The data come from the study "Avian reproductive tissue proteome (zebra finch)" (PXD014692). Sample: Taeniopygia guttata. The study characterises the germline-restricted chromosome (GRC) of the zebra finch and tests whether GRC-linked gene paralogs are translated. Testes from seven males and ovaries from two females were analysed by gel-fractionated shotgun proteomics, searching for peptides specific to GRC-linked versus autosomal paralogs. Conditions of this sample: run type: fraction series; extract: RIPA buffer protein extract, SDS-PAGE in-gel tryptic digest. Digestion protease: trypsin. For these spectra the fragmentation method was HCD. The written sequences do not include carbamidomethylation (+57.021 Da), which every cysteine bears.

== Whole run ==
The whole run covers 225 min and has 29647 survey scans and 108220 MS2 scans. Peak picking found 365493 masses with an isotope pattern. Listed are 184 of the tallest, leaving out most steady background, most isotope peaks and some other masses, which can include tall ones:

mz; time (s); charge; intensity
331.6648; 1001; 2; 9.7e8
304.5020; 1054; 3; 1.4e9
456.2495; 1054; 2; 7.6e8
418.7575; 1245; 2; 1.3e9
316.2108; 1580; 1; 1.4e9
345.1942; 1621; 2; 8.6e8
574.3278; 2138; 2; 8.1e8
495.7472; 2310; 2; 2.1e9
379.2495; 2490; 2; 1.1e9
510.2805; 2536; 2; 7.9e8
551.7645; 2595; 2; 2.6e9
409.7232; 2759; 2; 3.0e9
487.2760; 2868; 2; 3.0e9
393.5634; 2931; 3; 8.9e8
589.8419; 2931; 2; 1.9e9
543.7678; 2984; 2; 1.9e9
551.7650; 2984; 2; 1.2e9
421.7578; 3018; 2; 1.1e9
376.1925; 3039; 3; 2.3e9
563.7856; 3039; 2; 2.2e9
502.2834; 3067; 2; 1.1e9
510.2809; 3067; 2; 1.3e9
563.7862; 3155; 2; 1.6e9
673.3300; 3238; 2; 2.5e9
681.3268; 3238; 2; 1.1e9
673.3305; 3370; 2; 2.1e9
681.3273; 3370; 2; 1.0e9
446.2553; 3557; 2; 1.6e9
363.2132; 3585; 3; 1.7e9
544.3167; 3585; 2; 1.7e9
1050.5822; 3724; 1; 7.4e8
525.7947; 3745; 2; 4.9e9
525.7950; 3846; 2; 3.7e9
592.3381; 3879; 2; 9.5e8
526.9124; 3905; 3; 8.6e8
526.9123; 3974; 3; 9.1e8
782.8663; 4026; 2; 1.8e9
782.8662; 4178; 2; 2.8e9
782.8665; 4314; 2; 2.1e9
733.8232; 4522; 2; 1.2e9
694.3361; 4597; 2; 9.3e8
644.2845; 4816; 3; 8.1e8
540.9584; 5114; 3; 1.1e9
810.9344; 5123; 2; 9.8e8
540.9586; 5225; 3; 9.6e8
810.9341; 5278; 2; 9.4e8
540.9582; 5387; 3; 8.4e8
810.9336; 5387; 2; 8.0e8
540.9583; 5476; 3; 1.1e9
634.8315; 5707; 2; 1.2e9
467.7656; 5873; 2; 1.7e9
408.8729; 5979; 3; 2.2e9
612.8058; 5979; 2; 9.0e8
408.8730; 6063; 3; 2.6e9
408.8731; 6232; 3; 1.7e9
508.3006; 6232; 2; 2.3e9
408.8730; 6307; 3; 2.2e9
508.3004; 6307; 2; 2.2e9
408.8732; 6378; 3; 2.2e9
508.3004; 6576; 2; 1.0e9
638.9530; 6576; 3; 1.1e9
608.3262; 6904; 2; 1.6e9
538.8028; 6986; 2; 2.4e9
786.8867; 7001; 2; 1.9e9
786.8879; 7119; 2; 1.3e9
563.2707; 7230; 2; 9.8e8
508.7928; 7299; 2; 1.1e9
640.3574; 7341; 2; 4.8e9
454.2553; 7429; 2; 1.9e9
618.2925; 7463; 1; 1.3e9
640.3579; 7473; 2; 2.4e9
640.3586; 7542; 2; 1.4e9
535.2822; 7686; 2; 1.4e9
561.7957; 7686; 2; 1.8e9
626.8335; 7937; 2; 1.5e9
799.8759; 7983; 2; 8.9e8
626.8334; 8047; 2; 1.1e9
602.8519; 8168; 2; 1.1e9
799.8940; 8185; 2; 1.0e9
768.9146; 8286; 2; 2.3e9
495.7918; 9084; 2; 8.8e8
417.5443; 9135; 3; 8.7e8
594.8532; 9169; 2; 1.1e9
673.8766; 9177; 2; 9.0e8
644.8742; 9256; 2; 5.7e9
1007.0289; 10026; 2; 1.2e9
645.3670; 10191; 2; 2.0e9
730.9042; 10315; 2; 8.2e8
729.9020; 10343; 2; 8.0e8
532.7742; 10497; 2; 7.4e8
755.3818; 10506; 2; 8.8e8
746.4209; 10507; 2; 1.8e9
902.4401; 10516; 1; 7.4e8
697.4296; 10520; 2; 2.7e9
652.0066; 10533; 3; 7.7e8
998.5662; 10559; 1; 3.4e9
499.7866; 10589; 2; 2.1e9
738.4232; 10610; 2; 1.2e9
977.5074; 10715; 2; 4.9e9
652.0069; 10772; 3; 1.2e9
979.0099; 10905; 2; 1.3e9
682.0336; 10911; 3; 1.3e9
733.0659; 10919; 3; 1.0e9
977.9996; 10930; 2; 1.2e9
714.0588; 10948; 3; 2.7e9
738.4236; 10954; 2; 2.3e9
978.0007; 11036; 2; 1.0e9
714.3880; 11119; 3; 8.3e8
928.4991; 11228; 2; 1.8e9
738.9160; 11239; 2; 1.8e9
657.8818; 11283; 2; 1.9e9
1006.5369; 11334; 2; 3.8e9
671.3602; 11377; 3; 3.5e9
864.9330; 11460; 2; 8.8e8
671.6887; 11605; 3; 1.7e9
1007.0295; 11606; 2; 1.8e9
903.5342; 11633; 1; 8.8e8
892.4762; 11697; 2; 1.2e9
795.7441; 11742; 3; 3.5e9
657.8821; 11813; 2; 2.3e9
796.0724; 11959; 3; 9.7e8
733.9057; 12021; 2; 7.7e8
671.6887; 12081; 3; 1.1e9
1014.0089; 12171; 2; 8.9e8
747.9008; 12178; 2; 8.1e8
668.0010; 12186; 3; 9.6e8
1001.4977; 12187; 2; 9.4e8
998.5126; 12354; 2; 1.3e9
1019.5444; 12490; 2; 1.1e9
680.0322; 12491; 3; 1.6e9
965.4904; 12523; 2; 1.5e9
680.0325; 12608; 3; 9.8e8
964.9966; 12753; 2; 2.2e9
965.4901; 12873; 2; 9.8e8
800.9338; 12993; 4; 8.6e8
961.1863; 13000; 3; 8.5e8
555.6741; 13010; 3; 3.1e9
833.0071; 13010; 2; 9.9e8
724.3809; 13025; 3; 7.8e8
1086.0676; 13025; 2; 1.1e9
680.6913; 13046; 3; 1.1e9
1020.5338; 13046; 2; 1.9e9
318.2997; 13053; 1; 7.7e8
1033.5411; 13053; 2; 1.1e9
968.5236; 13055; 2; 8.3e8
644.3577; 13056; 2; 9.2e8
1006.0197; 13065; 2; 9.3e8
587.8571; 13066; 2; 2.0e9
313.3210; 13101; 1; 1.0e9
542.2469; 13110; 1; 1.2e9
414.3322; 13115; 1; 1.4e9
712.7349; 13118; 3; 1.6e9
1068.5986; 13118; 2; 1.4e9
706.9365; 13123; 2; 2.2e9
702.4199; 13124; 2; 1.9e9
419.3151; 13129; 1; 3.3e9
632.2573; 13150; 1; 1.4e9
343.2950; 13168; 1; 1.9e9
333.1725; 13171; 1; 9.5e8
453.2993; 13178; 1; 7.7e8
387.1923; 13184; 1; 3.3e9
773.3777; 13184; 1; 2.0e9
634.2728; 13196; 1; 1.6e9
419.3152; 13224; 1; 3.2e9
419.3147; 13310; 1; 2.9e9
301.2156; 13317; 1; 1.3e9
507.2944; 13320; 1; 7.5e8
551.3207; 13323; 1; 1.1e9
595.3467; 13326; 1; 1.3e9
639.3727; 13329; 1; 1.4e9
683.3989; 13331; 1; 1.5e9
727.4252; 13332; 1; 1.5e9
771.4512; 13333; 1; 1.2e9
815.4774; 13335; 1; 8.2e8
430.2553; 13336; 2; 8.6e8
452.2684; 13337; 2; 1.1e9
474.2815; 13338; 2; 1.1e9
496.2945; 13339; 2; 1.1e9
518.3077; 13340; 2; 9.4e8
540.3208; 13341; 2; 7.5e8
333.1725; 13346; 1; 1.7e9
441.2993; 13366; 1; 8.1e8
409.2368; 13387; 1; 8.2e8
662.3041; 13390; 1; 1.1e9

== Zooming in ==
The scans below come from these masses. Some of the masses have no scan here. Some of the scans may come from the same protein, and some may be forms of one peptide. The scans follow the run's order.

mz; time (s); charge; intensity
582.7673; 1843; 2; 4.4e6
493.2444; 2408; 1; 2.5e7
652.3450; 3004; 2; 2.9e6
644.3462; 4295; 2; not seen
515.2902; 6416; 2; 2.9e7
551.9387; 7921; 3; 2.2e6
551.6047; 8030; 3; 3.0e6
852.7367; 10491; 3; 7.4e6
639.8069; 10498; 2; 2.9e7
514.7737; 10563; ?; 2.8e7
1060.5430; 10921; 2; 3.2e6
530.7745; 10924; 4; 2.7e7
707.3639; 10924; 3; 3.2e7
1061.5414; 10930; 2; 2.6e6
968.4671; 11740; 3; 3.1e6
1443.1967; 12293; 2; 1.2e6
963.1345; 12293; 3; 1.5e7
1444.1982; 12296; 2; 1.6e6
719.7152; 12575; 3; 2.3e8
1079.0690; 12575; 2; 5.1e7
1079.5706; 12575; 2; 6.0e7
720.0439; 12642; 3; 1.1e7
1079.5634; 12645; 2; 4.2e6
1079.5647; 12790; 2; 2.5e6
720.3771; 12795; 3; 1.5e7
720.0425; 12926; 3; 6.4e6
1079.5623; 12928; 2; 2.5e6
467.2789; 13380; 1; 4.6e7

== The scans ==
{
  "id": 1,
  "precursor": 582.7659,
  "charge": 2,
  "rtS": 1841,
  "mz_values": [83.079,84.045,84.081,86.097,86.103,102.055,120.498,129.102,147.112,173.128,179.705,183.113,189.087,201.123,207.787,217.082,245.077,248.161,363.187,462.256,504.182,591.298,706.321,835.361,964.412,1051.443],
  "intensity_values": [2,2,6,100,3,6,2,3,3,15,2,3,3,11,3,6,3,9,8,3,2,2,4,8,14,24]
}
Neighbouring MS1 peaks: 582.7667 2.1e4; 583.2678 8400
Annotation: 147.112 y1 +K, 248.161 y2 +T, 363.187 y3 +D, 462.256 y4 +V, 591.298 y5 +E, 706.321 y6 +D, 835.361 y7 +E, 964.412 y8 +E, 1051.443 y9 +S, 201.123 b2 +IS, 129.102 y1-H2O, 183.113 b2-H2O, 173.128 a2, 189.087 internal SE-CO, 217.082 internal SE, 245.077 internal ED, 84.045 Imm-E-H2O, 84.081 Imm-K-NH3, 86.097 Imm-L/I, 102.055 Imm-E
Best hit: ISEEDEVDTK
Confidence: confident, 99%

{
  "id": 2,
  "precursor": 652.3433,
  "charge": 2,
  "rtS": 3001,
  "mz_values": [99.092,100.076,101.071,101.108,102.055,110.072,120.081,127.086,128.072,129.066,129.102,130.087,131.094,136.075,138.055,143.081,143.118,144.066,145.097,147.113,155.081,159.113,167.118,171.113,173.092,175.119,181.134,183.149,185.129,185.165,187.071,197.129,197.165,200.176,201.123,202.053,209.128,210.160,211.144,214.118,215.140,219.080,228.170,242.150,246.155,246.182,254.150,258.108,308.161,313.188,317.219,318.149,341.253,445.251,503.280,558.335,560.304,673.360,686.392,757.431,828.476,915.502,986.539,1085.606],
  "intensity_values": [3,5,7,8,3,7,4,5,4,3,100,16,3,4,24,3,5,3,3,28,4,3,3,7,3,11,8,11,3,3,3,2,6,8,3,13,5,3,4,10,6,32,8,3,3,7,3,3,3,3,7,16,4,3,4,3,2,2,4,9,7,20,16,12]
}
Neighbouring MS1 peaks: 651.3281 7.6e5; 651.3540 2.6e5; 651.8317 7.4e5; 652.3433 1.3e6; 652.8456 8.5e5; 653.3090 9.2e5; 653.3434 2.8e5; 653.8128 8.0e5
Annotation: 175.119 y1 +R, 246.155 y2 +A, 445.251 y4 +AQ, 558.335 y5 +L, 686.392 y6 +Q, 757.431 y7 +A, 828.476 y8 +A, 915.502 y9 +S, 986.539 y10 +A, 1085.606 y11 +V, 219.080 b2 +AM[Oxidation], 318.149 b3 +V, 155.081 b2-CH4SO, 254.150 b3-CH4SO, 313.188 internal AQL, 101.071 Imm-Q
Best hit: AM[Oxidation]VASAAQLAQAR
Confidence: confident, 99%

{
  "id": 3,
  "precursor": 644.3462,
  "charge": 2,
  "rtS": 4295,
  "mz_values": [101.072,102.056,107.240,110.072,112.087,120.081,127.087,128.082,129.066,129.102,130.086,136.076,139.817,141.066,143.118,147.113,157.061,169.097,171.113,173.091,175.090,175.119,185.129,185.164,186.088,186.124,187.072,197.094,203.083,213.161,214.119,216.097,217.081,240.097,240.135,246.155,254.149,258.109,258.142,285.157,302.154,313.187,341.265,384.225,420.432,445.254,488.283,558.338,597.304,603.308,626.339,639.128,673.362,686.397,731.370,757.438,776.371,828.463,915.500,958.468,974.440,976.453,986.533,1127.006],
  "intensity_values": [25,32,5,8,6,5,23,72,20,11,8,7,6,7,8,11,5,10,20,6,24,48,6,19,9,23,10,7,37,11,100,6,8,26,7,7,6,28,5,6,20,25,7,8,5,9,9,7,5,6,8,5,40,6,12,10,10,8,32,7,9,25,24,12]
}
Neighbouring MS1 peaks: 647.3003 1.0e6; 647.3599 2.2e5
Relative to scan 2, the neutral mass is about 15.99 Da lighter. The peaks in common include that scan's y2, y4, y5, y6, y7, y8, y9 and y10. Moved by the same mass: scan 2's b2 to 203.083, b3 to 302.154.
Annotation: 175.119 y1 +R, 246.155 y2 +A, 445.254 y4 +AQ, 558.338 y5 +L, 686.397 y6 +Q, 757.438 y7 +A, 828.463 y8 +A, 915.500 y9 +S, 986.533 y10 +A, 203.083 b2 +AM, 302.154 b3 +V, 175.090 a2, 313.187 internal AQL, 384.225 internal AAQL, 101.072 Imm-Q, 112.087 Imm-R-NH3
Best hit: AMVASAAQLAQAR
Confidence: confident, 99%

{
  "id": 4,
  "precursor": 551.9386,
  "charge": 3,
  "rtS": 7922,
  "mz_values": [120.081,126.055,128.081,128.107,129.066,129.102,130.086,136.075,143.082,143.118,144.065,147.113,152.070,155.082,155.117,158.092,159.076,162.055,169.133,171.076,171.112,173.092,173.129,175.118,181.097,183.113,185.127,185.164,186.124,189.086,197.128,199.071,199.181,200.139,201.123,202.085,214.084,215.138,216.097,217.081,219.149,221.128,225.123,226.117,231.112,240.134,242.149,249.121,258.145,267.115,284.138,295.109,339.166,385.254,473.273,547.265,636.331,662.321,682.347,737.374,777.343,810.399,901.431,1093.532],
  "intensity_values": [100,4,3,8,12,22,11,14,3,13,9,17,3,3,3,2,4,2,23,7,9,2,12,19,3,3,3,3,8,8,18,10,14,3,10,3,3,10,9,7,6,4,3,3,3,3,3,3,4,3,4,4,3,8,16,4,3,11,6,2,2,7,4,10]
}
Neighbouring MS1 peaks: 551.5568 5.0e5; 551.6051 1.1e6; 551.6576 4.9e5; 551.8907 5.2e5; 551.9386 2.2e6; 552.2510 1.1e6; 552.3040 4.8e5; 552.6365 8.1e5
Annotation: 175.118 y1 +R, 385.254 y3 +PL, 682.347 y5 +CH, 810.399 y6 +Q, 1093.532 y8 +PW, 547.265 y8(2+), 217.081 b2 +DT, 158.092 y1-NH3, 199.071 b2-H2O, 189.086 a2, 120.081 Imm-F
Best hit: DTFPVPWQCHPLR isolated at M+1
Confidence: confident, 99%

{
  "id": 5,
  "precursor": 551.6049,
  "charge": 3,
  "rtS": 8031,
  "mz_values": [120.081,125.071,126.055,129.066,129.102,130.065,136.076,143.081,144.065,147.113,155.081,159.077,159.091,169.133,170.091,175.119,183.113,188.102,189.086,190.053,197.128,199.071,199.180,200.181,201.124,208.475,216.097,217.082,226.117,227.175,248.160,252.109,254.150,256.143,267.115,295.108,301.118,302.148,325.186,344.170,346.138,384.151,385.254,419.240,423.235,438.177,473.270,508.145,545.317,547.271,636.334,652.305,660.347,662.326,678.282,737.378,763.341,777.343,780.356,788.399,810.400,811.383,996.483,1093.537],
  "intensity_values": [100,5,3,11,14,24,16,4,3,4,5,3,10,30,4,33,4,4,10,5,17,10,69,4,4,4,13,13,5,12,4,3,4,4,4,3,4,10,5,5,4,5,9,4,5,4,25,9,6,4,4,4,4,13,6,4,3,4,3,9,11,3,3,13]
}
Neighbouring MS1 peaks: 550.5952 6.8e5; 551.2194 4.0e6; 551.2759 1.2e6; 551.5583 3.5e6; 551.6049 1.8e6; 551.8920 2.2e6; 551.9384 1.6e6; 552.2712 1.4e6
Annotation: 175.119 y1 +R, 385.254 y3 +PL, 810.400 y6 +QCH, 996.483 y7 +W, 1093.537 y8 +P, 547.271 y8(2+), 217.082 b2 +DT, 199.071 b2-H2O, 346.138 b3-H2O, 189.086 a2, 120.081 Imm-F, 159.091 Imm-W
Best hit: DTFPVPWQCHPLR
Confidence: probable, 90%

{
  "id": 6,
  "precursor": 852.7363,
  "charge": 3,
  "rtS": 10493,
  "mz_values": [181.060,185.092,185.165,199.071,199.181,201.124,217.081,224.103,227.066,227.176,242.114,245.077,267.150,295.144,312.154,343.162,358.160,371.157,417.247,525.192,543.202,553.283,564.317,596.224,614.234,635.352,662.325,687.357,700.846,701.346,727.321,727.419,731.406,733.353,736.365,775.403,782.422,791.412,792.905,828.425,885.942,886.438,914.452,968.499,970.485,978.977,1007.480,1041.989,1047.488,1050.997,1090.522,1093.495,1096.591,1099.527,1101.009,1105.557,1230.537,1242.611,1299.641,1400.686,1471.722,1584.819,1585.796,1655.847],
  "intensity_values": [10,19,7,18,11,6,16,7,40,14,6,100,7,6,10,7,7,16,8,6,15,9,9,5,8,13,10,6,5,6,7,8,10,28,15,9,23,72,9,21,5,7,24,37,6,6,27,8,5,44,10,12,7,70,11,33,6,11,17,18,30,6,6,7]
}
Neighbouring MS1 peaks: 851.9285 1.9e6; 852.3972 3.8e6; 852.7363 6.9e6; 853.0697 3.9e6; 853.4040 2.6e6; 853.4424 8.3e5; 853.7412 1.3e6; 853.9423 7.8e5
Annotation: 417.247 y3 +LER, 564.317 y4 +F, 635.352 y5 +A, 782.422 y6 +F, 968.499 y7 +W, 1105.557 y8 +H, 553.283 y8(2+), 1242.611 y9 +H, 1299.641 y10 +G, 1400.686 y11 +T, 700.846 y11(2+), 1471.722 y12 +A, 736.365 y12(2+), 1584.819 y13 +I, 792.905 y13(2+), 1655.847 y14 +A, 828.425 y14(2+), 885.942 y15(2+) +D, 914.452 y16(2+) +G, 978.977 y17(2+) +E, 1007.480 y18(2+) +G, 1050.997 y19(2+) +S, 1099.527 y20(2+) +P, 733.353 y20(3+), 245.077 b2 +ED, 358.160 b3 +I, 1041.989 y19-H2O(2+), 1090.522 y20-H2O(2+), 227.066 b2-H2O, 217.081 a2, 185.092 internal PS, 224.103 internal PSG-H2O, 242.114 internal PSG, 371.157 internal PSGE, 543.202 internal PSGEGD, 701.346 y11(2+) M+1, 886.438 y15(2+) M+1
Best hit: EDIPSGEGDAIATGHHWFAFLER isolated at M+1
Confidence: confident, 99%

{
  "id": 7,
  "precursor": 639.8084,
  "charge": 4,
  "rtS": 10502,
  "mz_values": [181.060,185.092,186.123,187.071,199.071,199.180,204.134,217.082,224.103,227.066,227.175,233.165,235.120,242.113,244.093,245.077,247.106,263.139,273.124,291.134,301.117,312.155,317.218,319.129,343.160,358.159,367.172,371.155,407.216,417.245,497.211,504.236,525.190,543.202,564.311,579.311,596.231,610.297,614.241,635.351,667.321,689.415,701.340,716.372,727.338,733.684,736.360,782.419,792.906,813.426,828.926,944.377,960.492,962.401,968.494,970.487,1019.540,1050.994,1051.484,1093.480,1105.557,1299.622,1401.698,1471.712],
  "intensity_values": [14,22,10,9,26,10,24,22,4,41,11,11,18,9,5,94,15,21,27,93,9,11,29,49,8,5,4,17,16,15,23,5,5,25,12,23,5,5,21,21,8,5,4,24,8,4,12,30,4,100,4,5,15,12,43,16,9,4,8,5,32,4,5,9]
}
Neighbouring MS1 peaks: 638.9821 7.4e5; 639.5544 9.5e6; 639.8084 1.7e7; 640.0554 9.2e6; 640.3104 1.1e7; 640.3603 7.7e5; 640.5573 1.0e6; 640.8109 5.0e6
Annotation: 417.245 y3 +LER, 564.311 y4 +F, 635.351 y5 +A, 782.419 y6 +F, 968.494 y7 +W, 1105.557 y8 +H, 1299.622 y10 +GH, 1471.712 y12 +AT, 736.360 y12(2+), 792.906 y13(2+) +I, 1050.994 y19(2+), 245.077 b2 +ED, 358.159 b3 +I, 227.066 b2-H2O, 217.082 a2, 224.103 internal PSG-H2O, 242.113 internal PSG, 244.093 internal GEG, 367.172 internal ATGH, 371.155 internal PSGE, 543.202 internal PSGEGD
Best hit: EDIPSGEGDAIATGHHWFAFLER isolated at M+1
Confidence: confident, 99%

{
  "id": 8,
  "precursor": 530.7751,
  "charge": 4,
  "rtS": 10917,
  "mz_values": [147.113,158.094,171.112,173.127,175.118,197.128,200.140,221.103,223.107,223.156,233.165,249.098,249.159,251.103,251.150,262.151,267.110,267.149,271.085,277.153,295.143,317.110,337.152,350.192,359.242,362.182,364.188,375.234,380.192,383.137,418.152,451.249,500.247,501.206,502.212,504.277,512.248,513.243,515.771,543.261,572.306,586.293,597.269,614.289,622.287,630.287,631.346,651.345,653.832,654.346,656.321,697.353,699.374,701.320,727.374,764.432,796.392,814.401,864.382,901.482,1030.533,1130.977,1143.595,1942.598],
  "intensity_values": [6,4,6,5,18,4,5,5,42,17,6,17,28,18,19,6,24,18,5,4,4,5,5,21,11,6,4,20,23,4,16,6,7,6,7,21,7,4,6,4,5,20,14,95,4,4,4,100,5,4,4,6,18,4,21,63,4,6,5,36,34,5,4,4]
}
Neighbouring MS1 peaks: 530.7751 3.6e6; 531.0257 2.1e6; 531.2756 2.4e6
Annotation: 175.118 y1 +R, 262.151 y2 +S, 375.234 y3 +I, 504.277 y4 +E, 651.345 y5 +F, 764.432 y6 +I, 901.482 y7 +H, 451.249 y7(2+), 1030.533 y8 +E, 515.771 y8(2+), 1143.595 y9 +I, 572.306 y9(2+), 653.832 y10(2+) +Y, 697.353 y11(2+) +S, 500.247 b4, 614.289 b5 +N, 727.374 b6 +L, 364.188 b6(2+), 814.401 b7 +S, 158.094 y1-NH3, 597.269 b5-NH3, 796.392 b7-H2O, 586.293 a5, 699.374 a6, 223.107 internal SY-CO, 223.156 internal HI-CO, 249.098 internal EH-H2O, 249.159 internal YI-CO, 251.103 internal SY, 251.150 internal HI, 267.110 internal EH, 277.153 internal YI, 362.182 internal IEH-H2O, 380.192 internal IEH, 501.206 internal DRDN
Best hit: LDRDNLSYIEHIFEISR
Confidence: confident, 99%

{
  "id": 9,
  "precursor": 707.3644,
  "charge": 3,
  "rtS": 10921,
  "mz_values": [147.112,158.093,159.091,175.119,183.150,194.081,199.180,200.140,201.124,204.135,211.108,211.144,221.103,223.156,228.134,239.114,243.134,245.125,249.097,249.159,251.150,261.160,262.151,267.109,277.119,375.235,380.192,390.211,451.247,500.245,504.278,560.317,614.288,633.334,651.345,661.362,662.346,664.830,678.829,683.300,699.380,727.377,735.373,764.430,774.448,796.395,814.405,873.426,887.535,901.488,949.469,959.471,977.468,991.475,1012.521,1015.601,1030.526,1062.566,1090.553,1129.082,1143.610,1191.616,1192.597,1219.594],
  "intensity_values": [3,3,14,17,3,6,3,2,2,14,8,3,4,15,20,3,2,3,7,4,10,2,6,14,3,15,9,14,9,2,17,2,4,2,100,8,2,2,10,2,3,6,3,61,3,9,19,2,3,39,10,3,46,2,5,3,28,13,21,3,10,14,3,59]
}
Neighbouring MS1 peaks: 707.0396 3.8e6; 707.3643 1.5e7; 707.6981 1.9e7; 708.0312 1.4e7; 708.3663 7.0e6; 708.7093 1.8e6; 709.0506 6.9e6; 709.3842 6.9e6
Same neutral mass as scan 8, in a different charge state and at about the same time. The peaks in common include that scan's y3, y4, y5, y6, y7, y7(2+), y8 and y9.
Annotation: 175.119 y1 +R, 262.151 y2 +S, 375.235 y3 +I, 504.278 y4 +E, 651.345 y5 +F, 764.430 y6 +I, 901.488 y7 +H, 451.247 y7(2+), 1030.526 y8 +E, 1143.610 y9 +I, 500.245 b4, 614.288 b5 +N, 727.377 b6 +L, 814.405 b7 +S, 977.468 b8 +Y, 1090.553 b9 +I, 1219.594 b10 +E, 678.829 b11(2+) +H, 735.373 b12(2+) +I, 873.426 b14(2+) +FE, 158.093 y1-NH3, 245.125 y2-NH3, 633.334 y5-H2O, 1012.521 y8-H2O, 211.108 b2-H2O, 796.395 b7-H2O, 201.124 a2, 699.380 a6, 949.469 a8, 200.140 internal NL-CO, 223.156 internal HI-CO, 228.134 internal NL, 239.114 internal EH-CO, 243.134 internal IE, 249.097 internal EH-H2O, 251.150 internal HI, 261.160 internal IF, 267.109 internal EH, 277.119 internal FE, 380.192 internal IEH
Best hit: LDRDNLSYIEHIFEISR
Confidence: confident, 99%

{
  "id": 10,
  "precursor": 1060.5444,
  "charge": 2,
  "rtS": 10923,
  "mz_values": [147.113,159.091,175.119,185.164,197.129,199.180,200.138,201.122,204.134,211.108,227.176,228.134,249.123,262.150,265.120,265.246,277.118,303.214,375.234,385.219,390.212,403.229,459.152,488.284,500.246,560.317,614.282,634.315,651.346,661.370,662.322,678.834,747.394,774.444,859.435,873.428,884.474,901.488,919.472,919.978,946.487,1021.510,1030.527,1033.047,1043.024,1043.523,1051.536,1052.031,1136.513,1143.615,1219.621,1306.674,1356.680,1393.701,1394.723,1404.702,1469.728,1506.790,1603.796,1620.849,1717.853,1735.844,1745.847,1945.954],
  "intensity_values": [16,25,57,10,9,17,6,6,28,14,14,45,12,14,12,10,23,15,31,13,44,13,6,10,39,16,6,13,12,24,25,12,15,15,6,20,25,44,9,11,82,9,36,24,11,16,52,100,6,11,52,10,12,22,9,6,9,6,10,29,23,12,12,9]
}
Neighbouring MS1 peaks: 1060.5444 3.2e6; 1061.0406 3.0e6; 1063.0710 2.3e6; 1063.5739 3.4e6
Same neutral mass as scan 9, at another charge and at about the same time. Shared peaks include that scan's b14(2+), y1, y2, y3, y5, y7, y8 and y9.
Annotation: 175.119 y1 +R, 262.150 y2 +S, 375.234 y3 +I, 651.346 y5 +FE, 901.488 y7 +HI, 1030.527 y8 +E, 1143.615 y9 +I, 1306.674 y10 +Y, 1393.701 y11 +S, 1506.790 y12 +L, 1620.849 y13 +N, 1735.844 y14 +D, 946.487 y15(2+) +R, 385.219 b3 +LDR, 500.246 b4 +D, 614.282 b5 +N, 678.834 b11(2+), 1469.728 b12 +I, 1745.847 b14 +FE, 873.428 b14(2+), 1945.954 b16 +IS, 634.315 y5-NH3, 747.394 y6-NH3, 1603.796 y13-NH3, 1717.853 y14-H2O, 859.435 y14-H2O(2+), 211.108 b2-H2O, 201.122 a2, 1051.536 precursor-H2O(2+), 1052.031 precursor-NH3(2+), 200.138 internal NL-CO, 228.134 internal NL, 249.123 internal FE-CO, 277.118 internal FE
Best hit: LDRDNLSYIEHIFEISR
Confidence: confident, 99%

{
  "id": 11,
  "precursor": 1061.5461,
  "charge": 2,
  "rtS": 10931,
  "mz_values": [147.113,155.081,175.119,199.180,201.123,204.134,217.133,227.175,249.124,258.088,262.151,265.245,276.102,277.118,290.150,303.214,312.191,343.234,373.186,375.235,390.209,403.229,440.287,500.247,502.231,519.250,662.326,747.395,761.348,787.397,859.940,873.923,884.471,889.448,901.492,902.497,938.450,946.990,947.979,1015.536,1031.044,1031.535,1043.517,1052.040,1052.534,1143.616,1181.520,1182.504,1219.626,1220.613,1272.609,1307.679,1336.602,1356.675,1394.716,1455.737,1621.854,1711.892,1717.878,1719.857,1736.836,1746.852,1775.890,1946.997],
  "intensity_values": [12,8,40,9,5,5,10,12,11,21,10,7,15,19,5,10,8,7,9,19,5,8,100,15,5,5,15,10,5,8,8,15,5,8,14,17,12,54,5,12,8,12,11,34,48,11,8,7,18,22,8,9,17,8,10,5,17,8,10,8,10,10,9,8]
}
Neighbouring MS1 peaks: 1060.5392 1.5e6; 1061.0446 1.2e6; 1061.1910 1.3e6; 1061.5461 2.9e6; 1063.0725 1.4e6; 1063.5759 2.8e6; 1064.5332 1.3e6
Annotation: 175.119 y1 +R, 262.151 y2 +S, 375.235 y3 +I, 901.492 y7, 1143.616 y9 +IE, 500.247 b4, 884.471 y7-NH3, 201.123 a2, 902.497 y7 M+1
Best hit: LDRDNLSYIEHIFEISR isolated at M+2
Confidence: possible, 45%
Competing matches: LDRDN[Deamidated]LSYIEHIFEISR isolated at M+1 [possible, 40%]
Deamidation and a 13C precursor both add about 1 Da.

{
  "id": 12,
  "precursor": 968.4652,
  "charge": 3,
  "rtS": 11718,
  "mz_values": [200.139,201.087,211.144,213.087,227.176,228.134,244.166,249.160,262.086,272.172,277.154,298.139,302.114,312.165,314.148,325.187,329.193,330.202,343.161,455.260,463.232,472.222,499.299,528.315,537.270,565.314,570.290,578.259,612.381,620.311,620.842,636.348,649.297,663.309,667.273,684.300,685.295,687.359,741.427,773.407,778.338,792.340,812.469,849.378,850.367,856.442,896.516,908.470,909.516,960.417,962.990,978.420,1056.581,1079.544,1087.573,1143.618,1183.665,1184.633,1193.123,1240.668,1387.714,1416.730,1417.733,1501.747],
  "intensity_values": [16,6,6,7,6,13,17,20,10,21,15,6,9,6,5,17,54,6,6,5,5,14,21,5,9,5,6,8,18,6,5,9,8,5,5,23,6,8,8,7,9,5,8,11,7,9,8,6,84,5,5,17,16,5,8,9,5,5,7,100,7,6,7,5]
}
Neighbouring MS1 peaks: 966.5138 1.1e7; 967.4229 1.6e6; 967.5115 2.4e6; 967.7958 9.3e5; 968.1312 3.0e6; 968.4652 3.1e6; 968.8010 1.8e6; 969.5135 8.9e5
Annotation: 329.193 y3 +PGR, 499.299 y5 +GL, 612.381 y6 +L, 741.427 y7 +E, 812.469 y8 +A, 909.516 y9 +P, 455.260 y9(2+), 1056.581 y10 +F, 1143.618 y11 +S, 1240.668 y12 +P, 620.842 y12(2+), 1387.714 y13 +M[Oxidation], 1501.747 y14 +N, 856.442 y16(2+) +PL, 277.154 b2 +YL, 463.232 b3 +W, 578.259 b4 +D, 649.297 b5 +A, 778.338 b6 +E, 849.378 b7 +A, 978.420 b8 +E, 312.165 y3-NH3, 960.417 b8-H2O, 249.160 a2, 200.139 internal LN-CO, 201.087 internal AE, 211.144 internal PL, 213.087 internal PD, 228.134 internal LN, 262.086 internal NM[Oxidation], 298.139 internal AEP, 302.114 internal WD, 325.187 internal PLN, 472.222 internal PLNM[Oxidation], 537.270 internal PDPLN, 684.300 internal PDPLNM[Oxidation]
Best hit: YLWDAEAEPDPLNM[Oxidation]PSFPAELGLPGR isolated at M+2
Confidence: confident, 98%

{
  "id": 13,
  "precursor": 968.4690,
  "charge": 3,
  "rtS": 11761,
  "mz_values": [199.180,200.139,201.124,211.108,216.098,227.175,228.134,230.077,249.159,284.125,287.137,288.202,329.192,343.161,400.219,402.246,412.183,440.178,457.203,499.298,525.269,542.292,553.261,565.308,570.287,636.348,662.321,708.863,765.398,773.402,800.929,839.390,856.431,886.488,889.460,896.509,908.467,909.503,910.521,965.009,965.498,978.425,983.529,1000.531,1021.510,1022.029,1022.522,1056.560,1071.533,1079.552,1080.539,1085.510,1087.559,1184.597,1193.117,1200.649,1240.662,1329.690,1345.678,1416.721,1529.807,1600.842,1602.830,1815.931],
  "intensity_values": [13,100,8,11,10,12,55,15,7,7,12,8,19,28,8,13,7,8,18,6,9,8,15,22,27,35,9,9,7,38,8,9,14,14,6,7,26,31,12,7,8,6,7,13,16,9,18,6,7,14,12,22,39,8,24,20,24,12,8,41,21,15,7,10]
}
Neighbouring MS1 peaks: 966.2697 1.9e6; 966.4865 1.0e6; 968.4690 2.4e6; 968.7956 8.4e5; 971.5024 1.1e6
Annotation: 329.192 y3 +PGR, 499.298 y5 +GL, 909.503 y9, 1240.662 y12 +PSF, 856.431 y16(2+), 978.425 b8, 249.159 a2
Best hit: YLWDAEAEPDPLNM[Oxidation]PSFPAELGLPGR isolated at M+2
Confidence: possible, 55%
Competing matches: another sequence or form [possible, 45%]

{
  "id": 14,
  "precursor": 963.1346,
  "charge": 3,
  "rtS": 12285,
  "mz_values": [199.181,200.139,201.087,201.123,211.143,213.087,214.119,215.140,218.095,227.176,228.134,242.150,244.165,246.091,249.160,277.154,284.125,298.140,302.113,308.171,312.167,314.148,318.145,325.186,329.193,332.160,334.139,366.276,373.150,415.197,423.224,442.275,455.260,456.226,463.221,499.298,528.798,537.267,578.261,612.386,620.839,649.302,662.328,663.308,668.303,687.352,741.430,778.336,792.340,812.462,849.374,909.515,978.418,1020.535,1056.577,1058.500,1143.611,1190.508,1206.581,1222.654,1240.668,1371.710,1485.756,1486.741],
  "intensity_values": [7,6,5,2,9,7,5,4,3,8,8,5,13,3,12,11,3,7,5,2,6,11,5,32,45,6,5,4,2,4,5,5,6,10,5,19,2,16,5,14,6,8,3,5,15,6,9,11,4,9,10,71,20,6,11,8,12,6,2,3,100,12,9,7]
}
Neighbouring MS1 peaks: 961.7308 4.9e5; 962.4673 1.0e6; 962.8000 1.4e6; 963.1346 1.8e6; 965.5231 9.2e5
Annotation: 329.193 y3 +PGR, 442.275 y4 +L, 499.298 y5 +G, 612.386 y6 +L, 741.430 y7 +E, 812.462 y8 +A, 909.515 y9 +P, 455.260 y9(2+), 1056.577 y10 +F, 528.798 y10(2+), 1143.611 y11 +S, 1240.668 y12 +P, 620.839 y12(2+), 1371.710 y13 +M, 1485.756 y14 +N, 277.154 b2 +YL, 578.261 b4 +WD, 649.302 b5 +A, 778.336 b6 +E, 849.374 b7 +A, 978.418 b8 +E, 1190.508 b10 +PD, 312.167 y3-NH3, 1222.654 y12-H2O, 249.160 a2, 200.139 internal LN-CO, 201.087 internal AE, 211.143 internal PL, 213.087 internal PD, 218.095 internal NM-CO, 228.134 internal LN, 246.091 internal NM, 298.140 internal AEP, 302.113 internal WD, 314.148 internal PSF-H2O, 325.186 internal PLN, 332.160 internal PSF, 373.150 internal WDA, 415.197 internal LWD, 423.224 internal PDPL, 456.226 internal PLNM, 537.267 internal PDPLN, 668.303 internal PDPLNM
Best hit: YLWDAEAEPDPLNMPSFPAELGLPGR isolated at M+2
Confidence: probable, 95%

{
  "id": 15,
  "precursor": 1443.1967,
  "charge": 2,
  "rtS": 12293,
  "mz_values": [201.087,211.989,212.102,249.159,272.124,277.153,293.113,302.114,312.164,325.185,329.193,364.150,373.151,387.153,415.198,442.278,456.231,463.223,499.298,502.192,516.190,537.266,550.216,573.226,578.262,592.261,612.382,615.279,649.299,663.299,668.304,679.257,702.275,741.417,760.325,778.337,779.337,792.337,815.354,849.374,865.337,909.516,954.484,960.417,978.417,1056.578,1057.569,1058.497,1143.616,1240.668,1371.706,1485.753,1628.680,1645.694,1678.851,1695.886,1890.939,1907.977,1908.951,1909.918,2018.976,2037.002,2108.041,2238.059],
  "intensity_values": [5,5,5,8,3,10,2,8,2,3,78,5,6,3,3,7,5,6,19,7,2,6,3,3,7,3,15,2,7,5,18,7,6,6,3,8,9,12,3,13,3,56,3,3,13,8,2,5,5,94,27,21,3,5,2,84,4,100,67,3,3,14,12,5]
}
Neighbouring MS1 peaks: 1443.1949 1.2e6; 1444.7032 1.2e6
Annotation: 329.193 y3 +PGR, 442.278 y4 +L, 499.298 y5 +G, 612.382 y6 +L, 741.417 y7 +E, 909.516 y9 +PA, 1056.578 y10 +F, 1143.616 y11 +S, 1240.668 y12 +P, 1371.706 y13 +M, 1485.753 y14 +N, 1695.886 y16 +PL, 1907.977 y18 +PD, 954.484 y18(2+), 2037.002 y19 +E, 2108.041 y20 +A, 277.153 b2 +YL, 578.262 b4 +WD, 649.299 b5 +A, 778.337 b6 +E, 849.374 b7 +A, 978.417 b8 +E, 1645.694 b14, 312.164 y3-NH3, 1678.851 y16-NH3, 1890.939 y18-NH3, 2018.976 y19-H2O, 760.325 b6-H2O, 960.417 b8-H2O, 1628.680 b14-NH3, 249.159 a2, 201.087 internal AE, 272.124 internal AEA, 302.114 internal WD, 325.185 internal PLN, 373.151 internal WDA, 387.153 internal DAEA, 415.198 internal LWD, 502.192 internal WDAE, 537.266 internal PDPLN, 668.304 internal PDPLNM
Best hit: YLWDAEAEPDPLNMPSFPAELGLPGR
Confidence: confident, 99%

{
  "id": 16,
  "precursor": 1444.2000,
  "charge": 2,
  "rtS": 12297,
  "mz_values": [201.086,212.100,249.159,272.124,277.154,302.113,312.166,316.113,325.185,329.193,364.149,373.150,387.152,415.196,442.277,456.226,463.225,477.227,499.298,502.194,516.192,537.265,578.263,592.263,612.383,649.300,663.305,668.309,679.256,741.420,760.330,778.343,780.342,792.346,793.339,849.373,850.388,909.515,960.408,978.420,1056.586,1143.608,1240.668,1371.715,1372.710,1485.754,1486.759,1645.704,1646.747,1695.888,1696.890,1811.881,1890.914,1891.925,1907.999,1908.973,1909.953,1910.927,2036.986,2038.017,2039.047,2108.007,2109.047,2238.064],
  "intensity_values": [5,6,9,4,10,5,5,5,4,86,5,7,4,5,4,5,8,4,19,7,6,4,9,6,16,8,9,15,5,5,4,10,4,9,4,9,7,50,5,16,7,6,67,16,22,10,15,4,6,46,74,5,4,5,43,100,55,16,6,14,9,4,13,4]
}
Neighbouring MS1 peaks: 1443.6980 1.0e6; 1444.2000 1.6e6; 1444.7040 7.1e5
Annotation: 329.193 y3 +PGR, 442.277 y4 +L, 499.298 y5 +G, 612.383 y6 +L, 741.420 y7 +E, 909.515 y9 +PA, 1056.586 y10 +F, 1143.608 y11 +S, 1240.668 y12 +P, 1371.715 y13 +M, 1486.759 y14 +N[Deamidated], 1696.890 y16 +PL, 1811.881 y17 +D, 1908.973 y18 +P, 2038.017 y19 +E, 2109.047 y20 +A, 2238.064 y21 +E, 277.154 b2 +YL, 463.225 b3 +W, 578.263 b4 +D, 649.300 b5 +A, 778.343 b6 +E, 849.373 b7 +A, 978.420 b8 +E, 312.166 y3-NH3, 1890.914 y18-H2O, 1891.925 y18-NH3, 760.330 b6-H2O, 960.408 b8-H2O, 249.159 a2, 201.086 internal AE, 272.124 internal AEA, 302.113 internal WD, 316.113 internal DAE, 325.185 internal GLPG, 373.150 internal WDA, 387.152 internal DAEA, 415.196 internal LWD, 502.194 internal WDAE, 1372.710 y13 M+1
Best hit: YLWDAEAEPDPLN[Deamidated]MPSFPAELGLPGR isolated at M+1
Confidence: likely, 75%
Competing matches: YLWDAEAEPDPLNMPSFPAELGLPGR isolated at M+2 [unlikely, 15%]
Deamidation and a 13C precursor both add about 1 Da.

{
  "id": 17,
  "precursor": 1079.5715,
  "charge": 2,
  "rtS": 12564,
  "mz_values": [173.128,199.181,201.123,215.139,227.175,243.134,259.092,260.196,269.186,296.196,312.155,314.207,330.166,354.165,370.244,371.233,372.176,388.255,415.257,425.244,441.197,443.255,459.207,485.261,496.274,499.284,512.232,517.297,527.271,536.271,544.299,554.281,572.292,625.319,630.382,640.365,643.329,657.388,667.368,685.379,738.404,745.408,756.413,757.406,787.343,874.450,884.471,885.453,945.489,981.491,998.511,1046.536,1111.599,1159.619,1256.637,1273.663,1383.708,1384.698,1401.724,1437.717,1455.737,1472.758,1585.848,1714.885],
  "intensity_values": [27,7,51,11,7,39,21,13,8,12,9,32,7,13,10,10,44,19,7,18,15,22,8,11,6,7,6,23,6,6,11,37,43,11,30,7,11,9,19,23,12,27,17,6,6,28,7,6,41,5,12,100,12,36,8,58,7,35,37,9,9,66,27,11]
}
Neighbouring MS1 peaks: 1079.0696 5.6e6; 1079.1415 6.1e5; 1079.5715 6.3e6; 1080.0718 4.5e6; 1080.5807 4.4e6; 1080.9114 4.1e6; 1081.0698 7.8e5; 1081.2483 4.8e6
Annotation: 260.196 y2 +LK, 388.255 y3 +Q, 517.297 y4 +E, 630.382 y5 +L, 745.408 y6 +D, 874.450 y7 +E, 945.489 y8 +A, 1046.536 y9 +T, 1159.619 y10 +I, 1273.663 y11 +N, 1401.724 y12 +Q, 1472.758 y13 +A, 1585.848 y14 +L, 1714.885 y15 +E, 201.123 b2 +SL, 314.207 b3 +L, 572.292 b5 +EE, 685.379 b6 +L, 756.413 b7 +A, 884.471 b8 +Q, 998.511 b9 +N, 1111.599 b10 +I, 370.244 y3-H2O, 499.284 y4-H2O, 1256.637 y11-NH3, 1383.708 y12-H2O, 1384.698 y12-NH3, 1455.737 y13-NH3, 296.196 b3-H2O, 554.281 b5-H2O, 667.368 b6-H2O, 738.404 b7-H2O, 981.491 b9-NH3, 173.128 a2, 544.299 a5, 199.181 internal LL-CO, 215.139 internal IT, 227.175 internal LL, 243.134 internal LE, 259.092 internal EE, 354.165 internal LEE-H2O, 372.176 internal LEE, 485.261 internal LLEE
Best hit: SLLEELAQNITAEDLEQLK isolated at M+1
Confidence: confident, 99%

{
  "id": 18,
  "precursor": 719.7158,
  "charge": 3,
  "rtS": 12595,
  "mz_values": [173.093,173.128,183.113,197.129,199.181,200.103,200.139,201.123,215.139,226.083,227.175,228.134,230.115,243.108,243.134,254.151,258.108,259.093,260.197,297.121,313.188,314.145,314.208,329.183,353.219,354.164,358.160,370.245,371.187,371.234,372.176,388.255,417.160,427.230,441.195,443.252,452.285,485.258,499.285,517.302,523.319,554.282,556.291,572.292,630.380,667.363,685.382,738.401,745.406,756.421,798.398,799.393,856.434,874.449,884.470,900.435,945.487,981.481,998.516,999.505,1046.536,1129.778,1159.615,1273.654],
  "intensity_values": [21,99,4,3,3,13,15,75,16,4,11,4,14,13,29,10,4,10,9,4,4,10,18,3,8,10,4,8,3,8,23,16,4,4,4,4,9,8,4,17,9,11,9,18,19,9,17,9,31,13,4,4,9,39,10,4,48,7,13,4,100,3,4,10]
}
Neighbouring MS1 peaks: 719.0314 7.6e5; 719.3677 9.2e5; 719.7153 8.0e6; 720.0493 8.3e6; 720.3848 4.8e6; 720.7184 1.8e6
Annotation: 260.197 y2 +LK, 388.255 y3 +Q, 517.302 y4 +E, 630.380 y5 +L, 745.406 y6 +D, 874.449 y7 +E, 945.487 y8 +A, 1046.536 y9 +T, 1159.615 y10 +I, 1273.654 y11 +N, 201.123 b2 +SL, 314.208 b3 +L, 443.252 b4 +E, 572.292 b5 +E, 685.382 b6 +L, 756.421 b7 +A, 884.470 b8 +Q, 998.516 b9 +N, 370.245 y3-H2O, 371.234 y3-NH3, 499.285 y4-H2O, 856.434 y7-H2O, 183.113 b2-H2O, 554.282 b5-H2O, 667.363 b6-H2O, 738.401 b7-H2O, 981.481 b9-NH3, 173.128 a2, 173.093 internal TA, 197.129 internal IT-H2O, 199.181 internal LL-CO, 200.103 internal AQ, 200.139 internal NI-CO, 215.139 internal IT, 227.175 internal LL, 228.134 internal NI, 230.115 internal EQ-CO, 243.108 internal QN, 243.134 internal LE, 258.108 internal EQ, 259.093 internal EE, 313.188 internal LAQ, 314.145 internal AQN, 329.183 internal NIT, 354.164 internal LEE-H2O, 358.160 internal EDL, 372.176 internal LEE, 417.160 internal TAED, 427.230 internal LAQN, 485.258 internal LLEE
Best hit: SLLEELAQNITAEDLEQLK
Confidence: confident, 99%

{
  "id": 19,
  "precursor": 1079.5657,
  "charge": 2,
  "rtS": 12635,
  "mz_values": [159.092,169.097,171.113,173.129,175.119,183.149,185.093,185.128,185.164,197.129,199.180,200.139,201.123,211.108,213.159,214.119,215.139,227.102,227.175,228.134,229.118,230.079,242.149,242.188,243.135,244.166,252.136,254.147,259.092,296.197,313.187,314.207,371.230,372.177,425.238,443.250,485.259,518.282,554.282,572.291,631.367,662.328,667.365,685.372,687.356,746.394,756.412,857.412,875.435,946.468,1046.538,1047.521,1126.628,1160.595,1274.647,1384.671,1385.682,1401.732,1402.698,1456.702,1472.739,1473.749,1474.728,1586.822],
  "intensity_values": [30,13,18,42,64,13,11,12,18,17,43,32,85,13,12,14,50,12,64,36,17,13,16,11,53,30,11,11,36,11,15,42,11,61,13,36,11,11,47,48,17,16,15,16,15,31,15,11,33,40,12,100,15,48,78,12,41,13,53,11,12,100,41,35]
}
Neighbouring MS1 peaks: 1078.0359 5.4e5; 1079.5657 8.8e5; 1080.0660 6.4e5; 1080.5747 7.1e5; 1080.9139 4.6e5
Against scan 18, this peptide measures about 0.99 Da heavier. Shared peaks include scan 18's b2, b3, b4, b5, b6 and b7. Moved by the same mass: that scan's y4 to 518.282, y5 to 631.367, y6 to 746.394, y7 to 875.435, y8 to 946.468.
Annotation: 518.282 y4, 631.367 y5 +L, 746.394 y6 +D, 875.435 y7 +E, 946.468 y8 +A, 1047.521 y9 +T, 1160.595 y10 +I, 1274.647 y11 +N, 1402.698 y12 +Q, 1473.749 y13 +A, 1586.822 y14 +L, 201.123 b2 +SL, 314.207 b3 +L, 443.250 b4 +E, 572.291 b5 +E, 685.372 b6 +L, 756.412 b7 +A, 242.188 y2-H2O, 371.230 y3-H2O, 1385.682 y12-NH3, 1456.702 y13-NH3, 296.197 b3-H2O, 425.238 b4-H2O, 554.282 b5-H2O, 667.365 b6-H2O, 173.129 a2, 185.128 internal LA, 197.129 internal IT-H2O, 199.180 internal LL-CO, 200.139 internal NI-CO, 215.139 internal IT, 227.175 internal LL, 228.134 internal NI, 229.118 internal DL, 243.135 internal LE, 259.092 internal EE, 313.187 internal LAQ, 372.177 internal LEE, 485.259 internal LLEE
Best hit: SLLEELAQNITAEDLEQ[Deamidated]LK
Confidence: probable, 95%

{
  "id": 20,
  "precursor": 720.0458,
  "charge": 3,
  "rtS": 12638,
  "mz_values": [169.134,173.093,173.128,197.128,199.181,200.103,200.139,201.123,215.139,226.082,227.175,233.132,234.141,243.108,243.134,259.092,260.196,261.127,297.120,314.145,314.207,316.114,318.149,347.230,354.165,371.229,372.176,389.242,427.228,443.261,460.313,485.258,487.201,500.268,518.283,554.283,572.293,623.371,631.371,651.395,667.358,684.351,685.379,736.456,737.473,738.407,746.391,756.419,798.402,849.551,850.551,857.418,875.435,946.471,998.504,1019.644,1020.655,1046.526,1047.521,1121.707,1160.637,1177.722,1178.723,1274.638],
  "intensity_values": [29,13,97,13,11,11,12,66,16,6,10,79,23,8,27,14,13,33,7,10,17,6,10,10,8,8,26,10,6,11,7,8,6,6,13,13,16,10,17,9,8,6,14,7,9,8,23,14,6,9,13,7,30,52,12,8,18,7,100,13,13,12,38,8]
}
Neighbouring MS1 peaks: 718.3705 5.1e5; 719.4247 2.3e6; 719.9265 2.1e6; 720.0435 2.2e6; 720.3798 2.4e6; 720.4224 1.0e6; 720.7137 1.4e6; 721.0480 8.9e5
Same neutral mass as scan 19, in a different charge state and at about the same time. Shared peaks include that scan's b7, y4, y5, y6, y7, y8, y9 and y11.
Annotation: 260.196 y2 +LK, 389.242 y3 +Q[Deamidated], 518.283 y4 +E, 631.371 y5 +L, 746.391 y6 +D, 875.435 y7 +E, 946.471 y8 +A, 1047.521 y9 +T, 1274.638 y11 +NI, 201.123 b2 +SL, 314.207 b3 +L, 572.293 b5 +EE, 685.379 b6 +L, 756.419 b7 +A, 998.504 b9 +QN, 371.229 y3-H2O, 500.268 y4-H2O, 857.418 y7-H2O, 554.283 b5-H2O, 667.358 b6-H2O, 738.407 b7-H2O, 173.128 a2, 173.093 internal TA, 197.128 internal IT-H2O, 199.181 internal LL-CO, 200.103 internal AQ, 215.139 internal IT, 227.175 internal LL, 243.108 internal QN, 243.134 internal LE, 259.092 internal EE, 314.145 internal AQN, 316.114 internal AED, 354.165 internal LEE-H2O, 372.176 internal LEE, 427.228 internal LAQN, 485.258 internal LLEE, 487.201 internal EDLE
Best hit: SLLEELAQNITAEDLEQ[Deamidated]LK
Confidence: confident, 99%

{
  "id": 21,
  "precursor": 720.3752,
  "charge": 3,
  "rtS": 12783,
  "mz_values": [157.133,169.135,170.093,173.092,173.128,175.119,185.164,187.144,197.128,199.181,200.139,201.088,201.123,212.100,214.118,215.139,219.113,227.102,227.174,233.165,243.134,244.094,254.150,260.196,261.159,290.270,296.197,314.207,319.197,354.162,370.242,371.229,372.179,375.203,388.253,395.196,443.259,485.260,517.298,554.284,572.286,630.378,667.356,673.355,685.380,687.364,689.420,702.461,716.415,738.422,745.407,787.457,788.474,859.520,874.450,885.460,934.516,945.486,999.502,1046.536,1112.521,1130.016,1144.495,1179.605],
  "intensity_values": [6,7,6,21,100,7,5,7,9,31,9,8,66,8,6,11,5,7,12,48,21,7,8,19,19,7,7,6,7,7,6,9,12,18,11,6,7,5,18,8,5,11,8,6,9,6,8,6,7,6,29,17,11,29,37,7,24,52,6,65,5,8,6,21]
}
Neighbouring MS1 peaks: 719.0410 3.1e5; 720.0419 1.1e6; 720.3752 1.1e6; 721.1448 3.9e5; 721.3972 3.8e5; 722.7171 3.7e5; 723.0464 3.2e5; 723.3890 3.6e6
Annotation: 260.196 y2 +LK, 388.253 y3 +Q, 517.298 y4 +E, 630.378 y5 +L, 745.407 y6 +D, 874.450 y7 +E, 945.486 y8 +A, 1046.536 y9 +T, 201.123 b2 +SL, 314.207 b3 +L, 572.286 b5 +EE, 685.380 b6 +L, 885.460 b8 +AQ[Deamidated], 999.502 b9 +N, 370.242 y3-H2O, 371.229 y3-NH3, 296.197 b3-H2O, 554.284 b5-H2O, 667.356 b6-H2O, 173.128 a2, 173.092 internal TA, 187.144 internal IT-CO, 197.128 internal IT-H2O, 199.181 internal LL-CO, 201.088 internal AQ[Deamidated], 215.139 internal IT, 227.174 internal LL, 243.134 internal LE, 244.094 internal Q[Deamidated]N, 372.179 internal LEE, 485.260 internal LLEE
Best hit: SLLEELAQ[Deamidated]NITAEDLEQLK isolated at M+1
Confidence: possible, 55%
Competing matches: SLLEELAQN[Deamidated]ITAEDLEQLK isolated at M+1 [unlikely, 35%]

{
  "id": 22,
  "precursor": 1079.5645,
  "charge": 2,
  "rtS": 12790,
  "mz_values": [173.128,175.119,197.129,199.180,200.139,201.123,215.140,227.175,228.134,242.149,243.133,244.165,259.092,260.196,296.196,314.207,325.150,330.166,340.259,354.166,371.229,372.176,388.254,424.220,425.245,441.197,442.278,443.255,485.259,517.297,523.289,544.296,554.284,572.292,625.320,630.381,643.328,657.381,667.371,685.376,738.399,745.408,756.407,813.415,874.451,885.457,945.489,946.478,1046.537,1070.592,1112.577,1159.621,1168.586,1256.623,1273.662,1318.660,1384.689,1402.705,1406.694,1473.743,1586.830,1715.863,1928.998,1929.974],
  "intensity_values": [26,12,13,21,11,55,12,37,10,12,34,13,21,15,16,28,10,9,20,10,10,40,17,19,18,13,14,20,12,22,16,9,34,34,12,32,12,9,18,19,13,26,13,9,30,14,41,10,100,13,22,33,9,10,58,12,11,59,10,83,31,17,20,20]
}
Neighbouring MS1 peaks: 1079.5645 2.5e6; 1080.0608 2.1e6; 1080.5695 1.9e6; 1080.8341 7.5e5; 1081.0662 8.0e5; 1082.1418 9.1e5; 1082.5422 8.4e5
The same neutral mass as scan 20, at another charge, but 3 min later. A modification may sit on another residue here, which would move the fragments between the two sites. Shared peaks include that scan's b2, b3, b5, b6, b7 and y2.
Annotation: 260.196 y2 +LK, 388.254 y3 +Q, 517.297 y4 +E, 630.381 y5 +L, 745.408 y6 +D, 874.451 y7 +E, 945.489 y8 +A, 1046.537 y9 +T, 1159.621 y10 +I, 1273.662 y11 +N, 1402.705 y12 +Q[Deamidated], 1473.743 y13 +A, 1586.830 y14 +L, 1715.863 y15 +E, 201.123 b2 +SL, 314.207 b3 +L, 572.292 b5 +EE, 685.376 b6 +L, 756.407 b7 +A, 885.457 b8 +Q[Deamidated], 1112.577 b10 +NI, 371.229 y3-NH3, 1384.689 y12-H2O, 296.196 b3-H2O, 554.284 b5-H2O, 667.371 b6-H2O, 738.399 b7-H2O, 173.128 a2, 544.296 a5, 657.381 a6, 197.129 internal IT-H2O, 199.180 internal LL-CO, 200.139 internal NI-CO, 215.140 internal IT, 227.175 internal LL, 228.134 internal NI, 242.149 internal QL, 243.133 internal LE, 259.092 internal EE, 354.166 internal LEE-H2O, 372.176 internal LEE, 485.259 internal LLEE
Best hit: SLLEELAQ[Deamidated]NITAEDLEQLK
Confidence: confident, 99%

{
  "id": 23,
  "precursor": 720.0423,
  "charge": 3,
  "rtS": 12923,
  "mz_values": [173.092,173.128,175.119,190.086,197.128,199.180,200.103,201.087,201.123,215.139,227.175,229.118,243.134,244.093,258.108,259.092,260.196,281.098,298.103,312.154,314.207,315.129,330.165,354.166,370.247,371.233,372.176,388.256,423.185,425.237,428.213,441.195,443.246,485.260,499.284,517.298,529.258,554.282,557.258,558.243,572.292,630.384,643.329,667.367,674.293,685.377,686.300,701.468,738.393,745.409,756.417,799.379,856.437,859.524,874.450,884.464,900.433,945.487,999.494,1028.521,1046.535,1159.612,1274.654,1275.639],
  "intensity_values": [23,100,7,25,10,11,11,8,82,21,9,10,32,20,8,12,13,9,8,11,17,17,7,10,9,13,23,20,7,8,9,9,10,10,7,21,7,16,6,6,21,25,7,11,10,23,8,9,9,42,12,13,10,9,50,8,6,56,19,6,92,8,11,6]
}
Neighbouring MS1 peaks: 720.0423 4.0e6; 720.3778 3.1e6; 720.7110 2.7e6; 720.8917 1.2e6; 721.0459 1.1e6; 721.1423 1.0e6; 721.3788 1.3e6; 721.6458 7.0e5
The same neutral mass as scan 22, at another charge, but 2 min later. A modification may sit on another residue here, which would move the fragments between the two sites. Shared peaks include scan 22's y3, y4, y5, y6, y7, y8, y9 and y10.
Annotation: 260.196 y2 +LK, 388.256 y3 +Q, 517.298 y4 +E, 630.384 y5 +L, 745.409 y6 +D, 874.450 y7 +E, 945.487 y8 +A, 1046.535 y9 +T, 1159.612 y10 +I, 1274.654 y11 +N[Deamidated], 201.123 b2 +SL, 314.207 b3 +L, 443.246 b4 +E, 572.292 b5 +E, 685.377 b6 +L, 756.417 b7 +A, 884.464 b8 +Q, 999.494 b9 +N[Deamidated], 370.247 y3-H2O, 371.233 y3-NH3, 499.284 y4-H2O, 856.437 y7-H2O, 1028.521 y9-H2O, 425.237 b4-H2O, 554.282 b5-H2O, 667.367 b6-H2O, 173.128 a2, 173.092 internal TA, 197.128 internal IT-H2O, 199.180 internal LL-CO, 200.103 internal AQ, 201.087 internal AE, 215.139 internal IT, 227.175 internal LL, 229.118 internal N[Deamidated]I, 243.134 internal LE, 244.093 internal QN[Deamidated], 258.108 internal EQ, 259.092 internal EE, 312.154 internal N[Deamidated]IT-H2O, 315.129 internal AQN[Deamidated], 330.165 internal N[Deamidated]IT, 354.166 internal LEE-H2O, 372.176 internal LEE, 428.213 internal LAQN[Deamidated], 485.260 internal LLEE
Best hit: SLLEELAQN[Deamidated]ITAEDLEQLK
Confidence: probable, 90%
Competing matches: SLLEELAQ[Deamidated]NITAEDLEQLK [unlikely, 5%]
The doubt is over which residue is modified.

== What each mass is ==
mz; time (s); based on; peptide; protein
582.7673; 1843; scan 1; ISEEDEVDTK; PEA15
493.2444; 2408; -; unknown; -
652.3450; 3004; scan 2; AM[Oxidation]VASAAQLAQAR; NDUFB7
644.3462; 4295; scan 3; AMVASAAQLAQAR; NDUFB7
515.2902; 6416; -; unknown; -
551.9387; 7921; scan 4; DTFPVPWQCHPLR isolated at M+1; NDUFB7
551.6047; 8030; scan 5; DTFPVPWQCHPLR; NDUFB7
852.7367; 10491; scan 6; EDIPSGEGDAIATGHHWFAFLER isolated at M+1; PEA15
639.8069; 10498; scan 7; EDIPSGEGDAIATGHHWFAFLER isolated at M+1; PEA15
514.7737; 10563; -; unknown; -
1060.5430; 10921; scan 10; LDRDNLSYIEHIFEISR; PEA15
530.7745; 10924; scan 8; LDRDNLSYIEHIFEISR; PEA15
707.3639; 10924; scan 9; LDRDNLSYIEHIFEISR; PEA15
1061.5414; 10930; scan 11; LDRDNLSYIEHIFEISR isolated at M+2 (uncertain); PEA15
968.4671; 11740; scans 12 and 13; YLWDAEAEPDPLNM[Oxidation]PSFPAELGLPGR isolated at M+2; NDUFB7
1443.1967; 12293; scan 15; YLWDAEAEPDPLNMPSFPAELGLPGR; NDUFB7
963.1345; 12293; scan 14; YLWDAEAEPDPLNMPSFPAELGLPGR isolated at M+2; NDUFB7
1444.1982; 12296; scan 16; YLWDAEAEPDPLN[Deamidated]MPSFPAELGLPGR isolated at M+1 (uncertain); NDUFB7
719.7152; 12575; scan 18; SLLEELAQNITAEDLEQLK; PEA15
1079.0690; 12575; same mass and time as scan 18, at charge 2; SLLEELAQNITAEDLEQLK; PEA15
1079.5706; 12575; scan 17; SLLEELAQNITAEDLEQLK isolated at M+1; PEA15
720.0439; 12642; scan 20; SLLEELAQNITAEDLEQ[Deamidated]LK; PEA15
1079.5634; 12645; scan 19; SLLEELAQNITAEDLEQ[Deamidated]LK; PEA15
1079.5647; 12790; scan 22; SLLEELAQ[Deamidated]NITAEDLEQLK; PEA15
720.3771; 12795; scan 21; SLLEELAQ[Deamidated]NITAEDLEQLK isolated at M+1 (uncertain); PEA15
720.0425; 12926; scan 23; SLLEELAQN[Deamidated]ITAEDLEQLK (site uncertain); PEA15
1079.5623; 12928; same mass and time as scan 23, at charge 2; SLLEELAQN[Deamidated]ITAEDLEQLK (site uncertain); PEA15
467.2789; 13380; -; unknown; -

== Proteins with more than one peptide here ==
- Scans 1, 6, 7, 8, 9, 10, 11, 17, 18, 19, 20, 21, 22 and 23: 4 peptides of Astrocytic phosphoprotein PEA-15 (PEA15, A0A674GTI4). These scans cover residues 6-24, 29-51, 55-71 and 89-98 of its 130 residues.
- Scans 2, 3, 4, 5, 12, 14, 15 and 16: 3 peptides of NADH dehydrogenase [ubiquinone] 1 beta subcomplex subunit 7 (NDUFB7, A0A674HFI9). These scans cover residues 9-34, 38-50 and 72-84 of its 127 residues. Scan 13 may belong here too.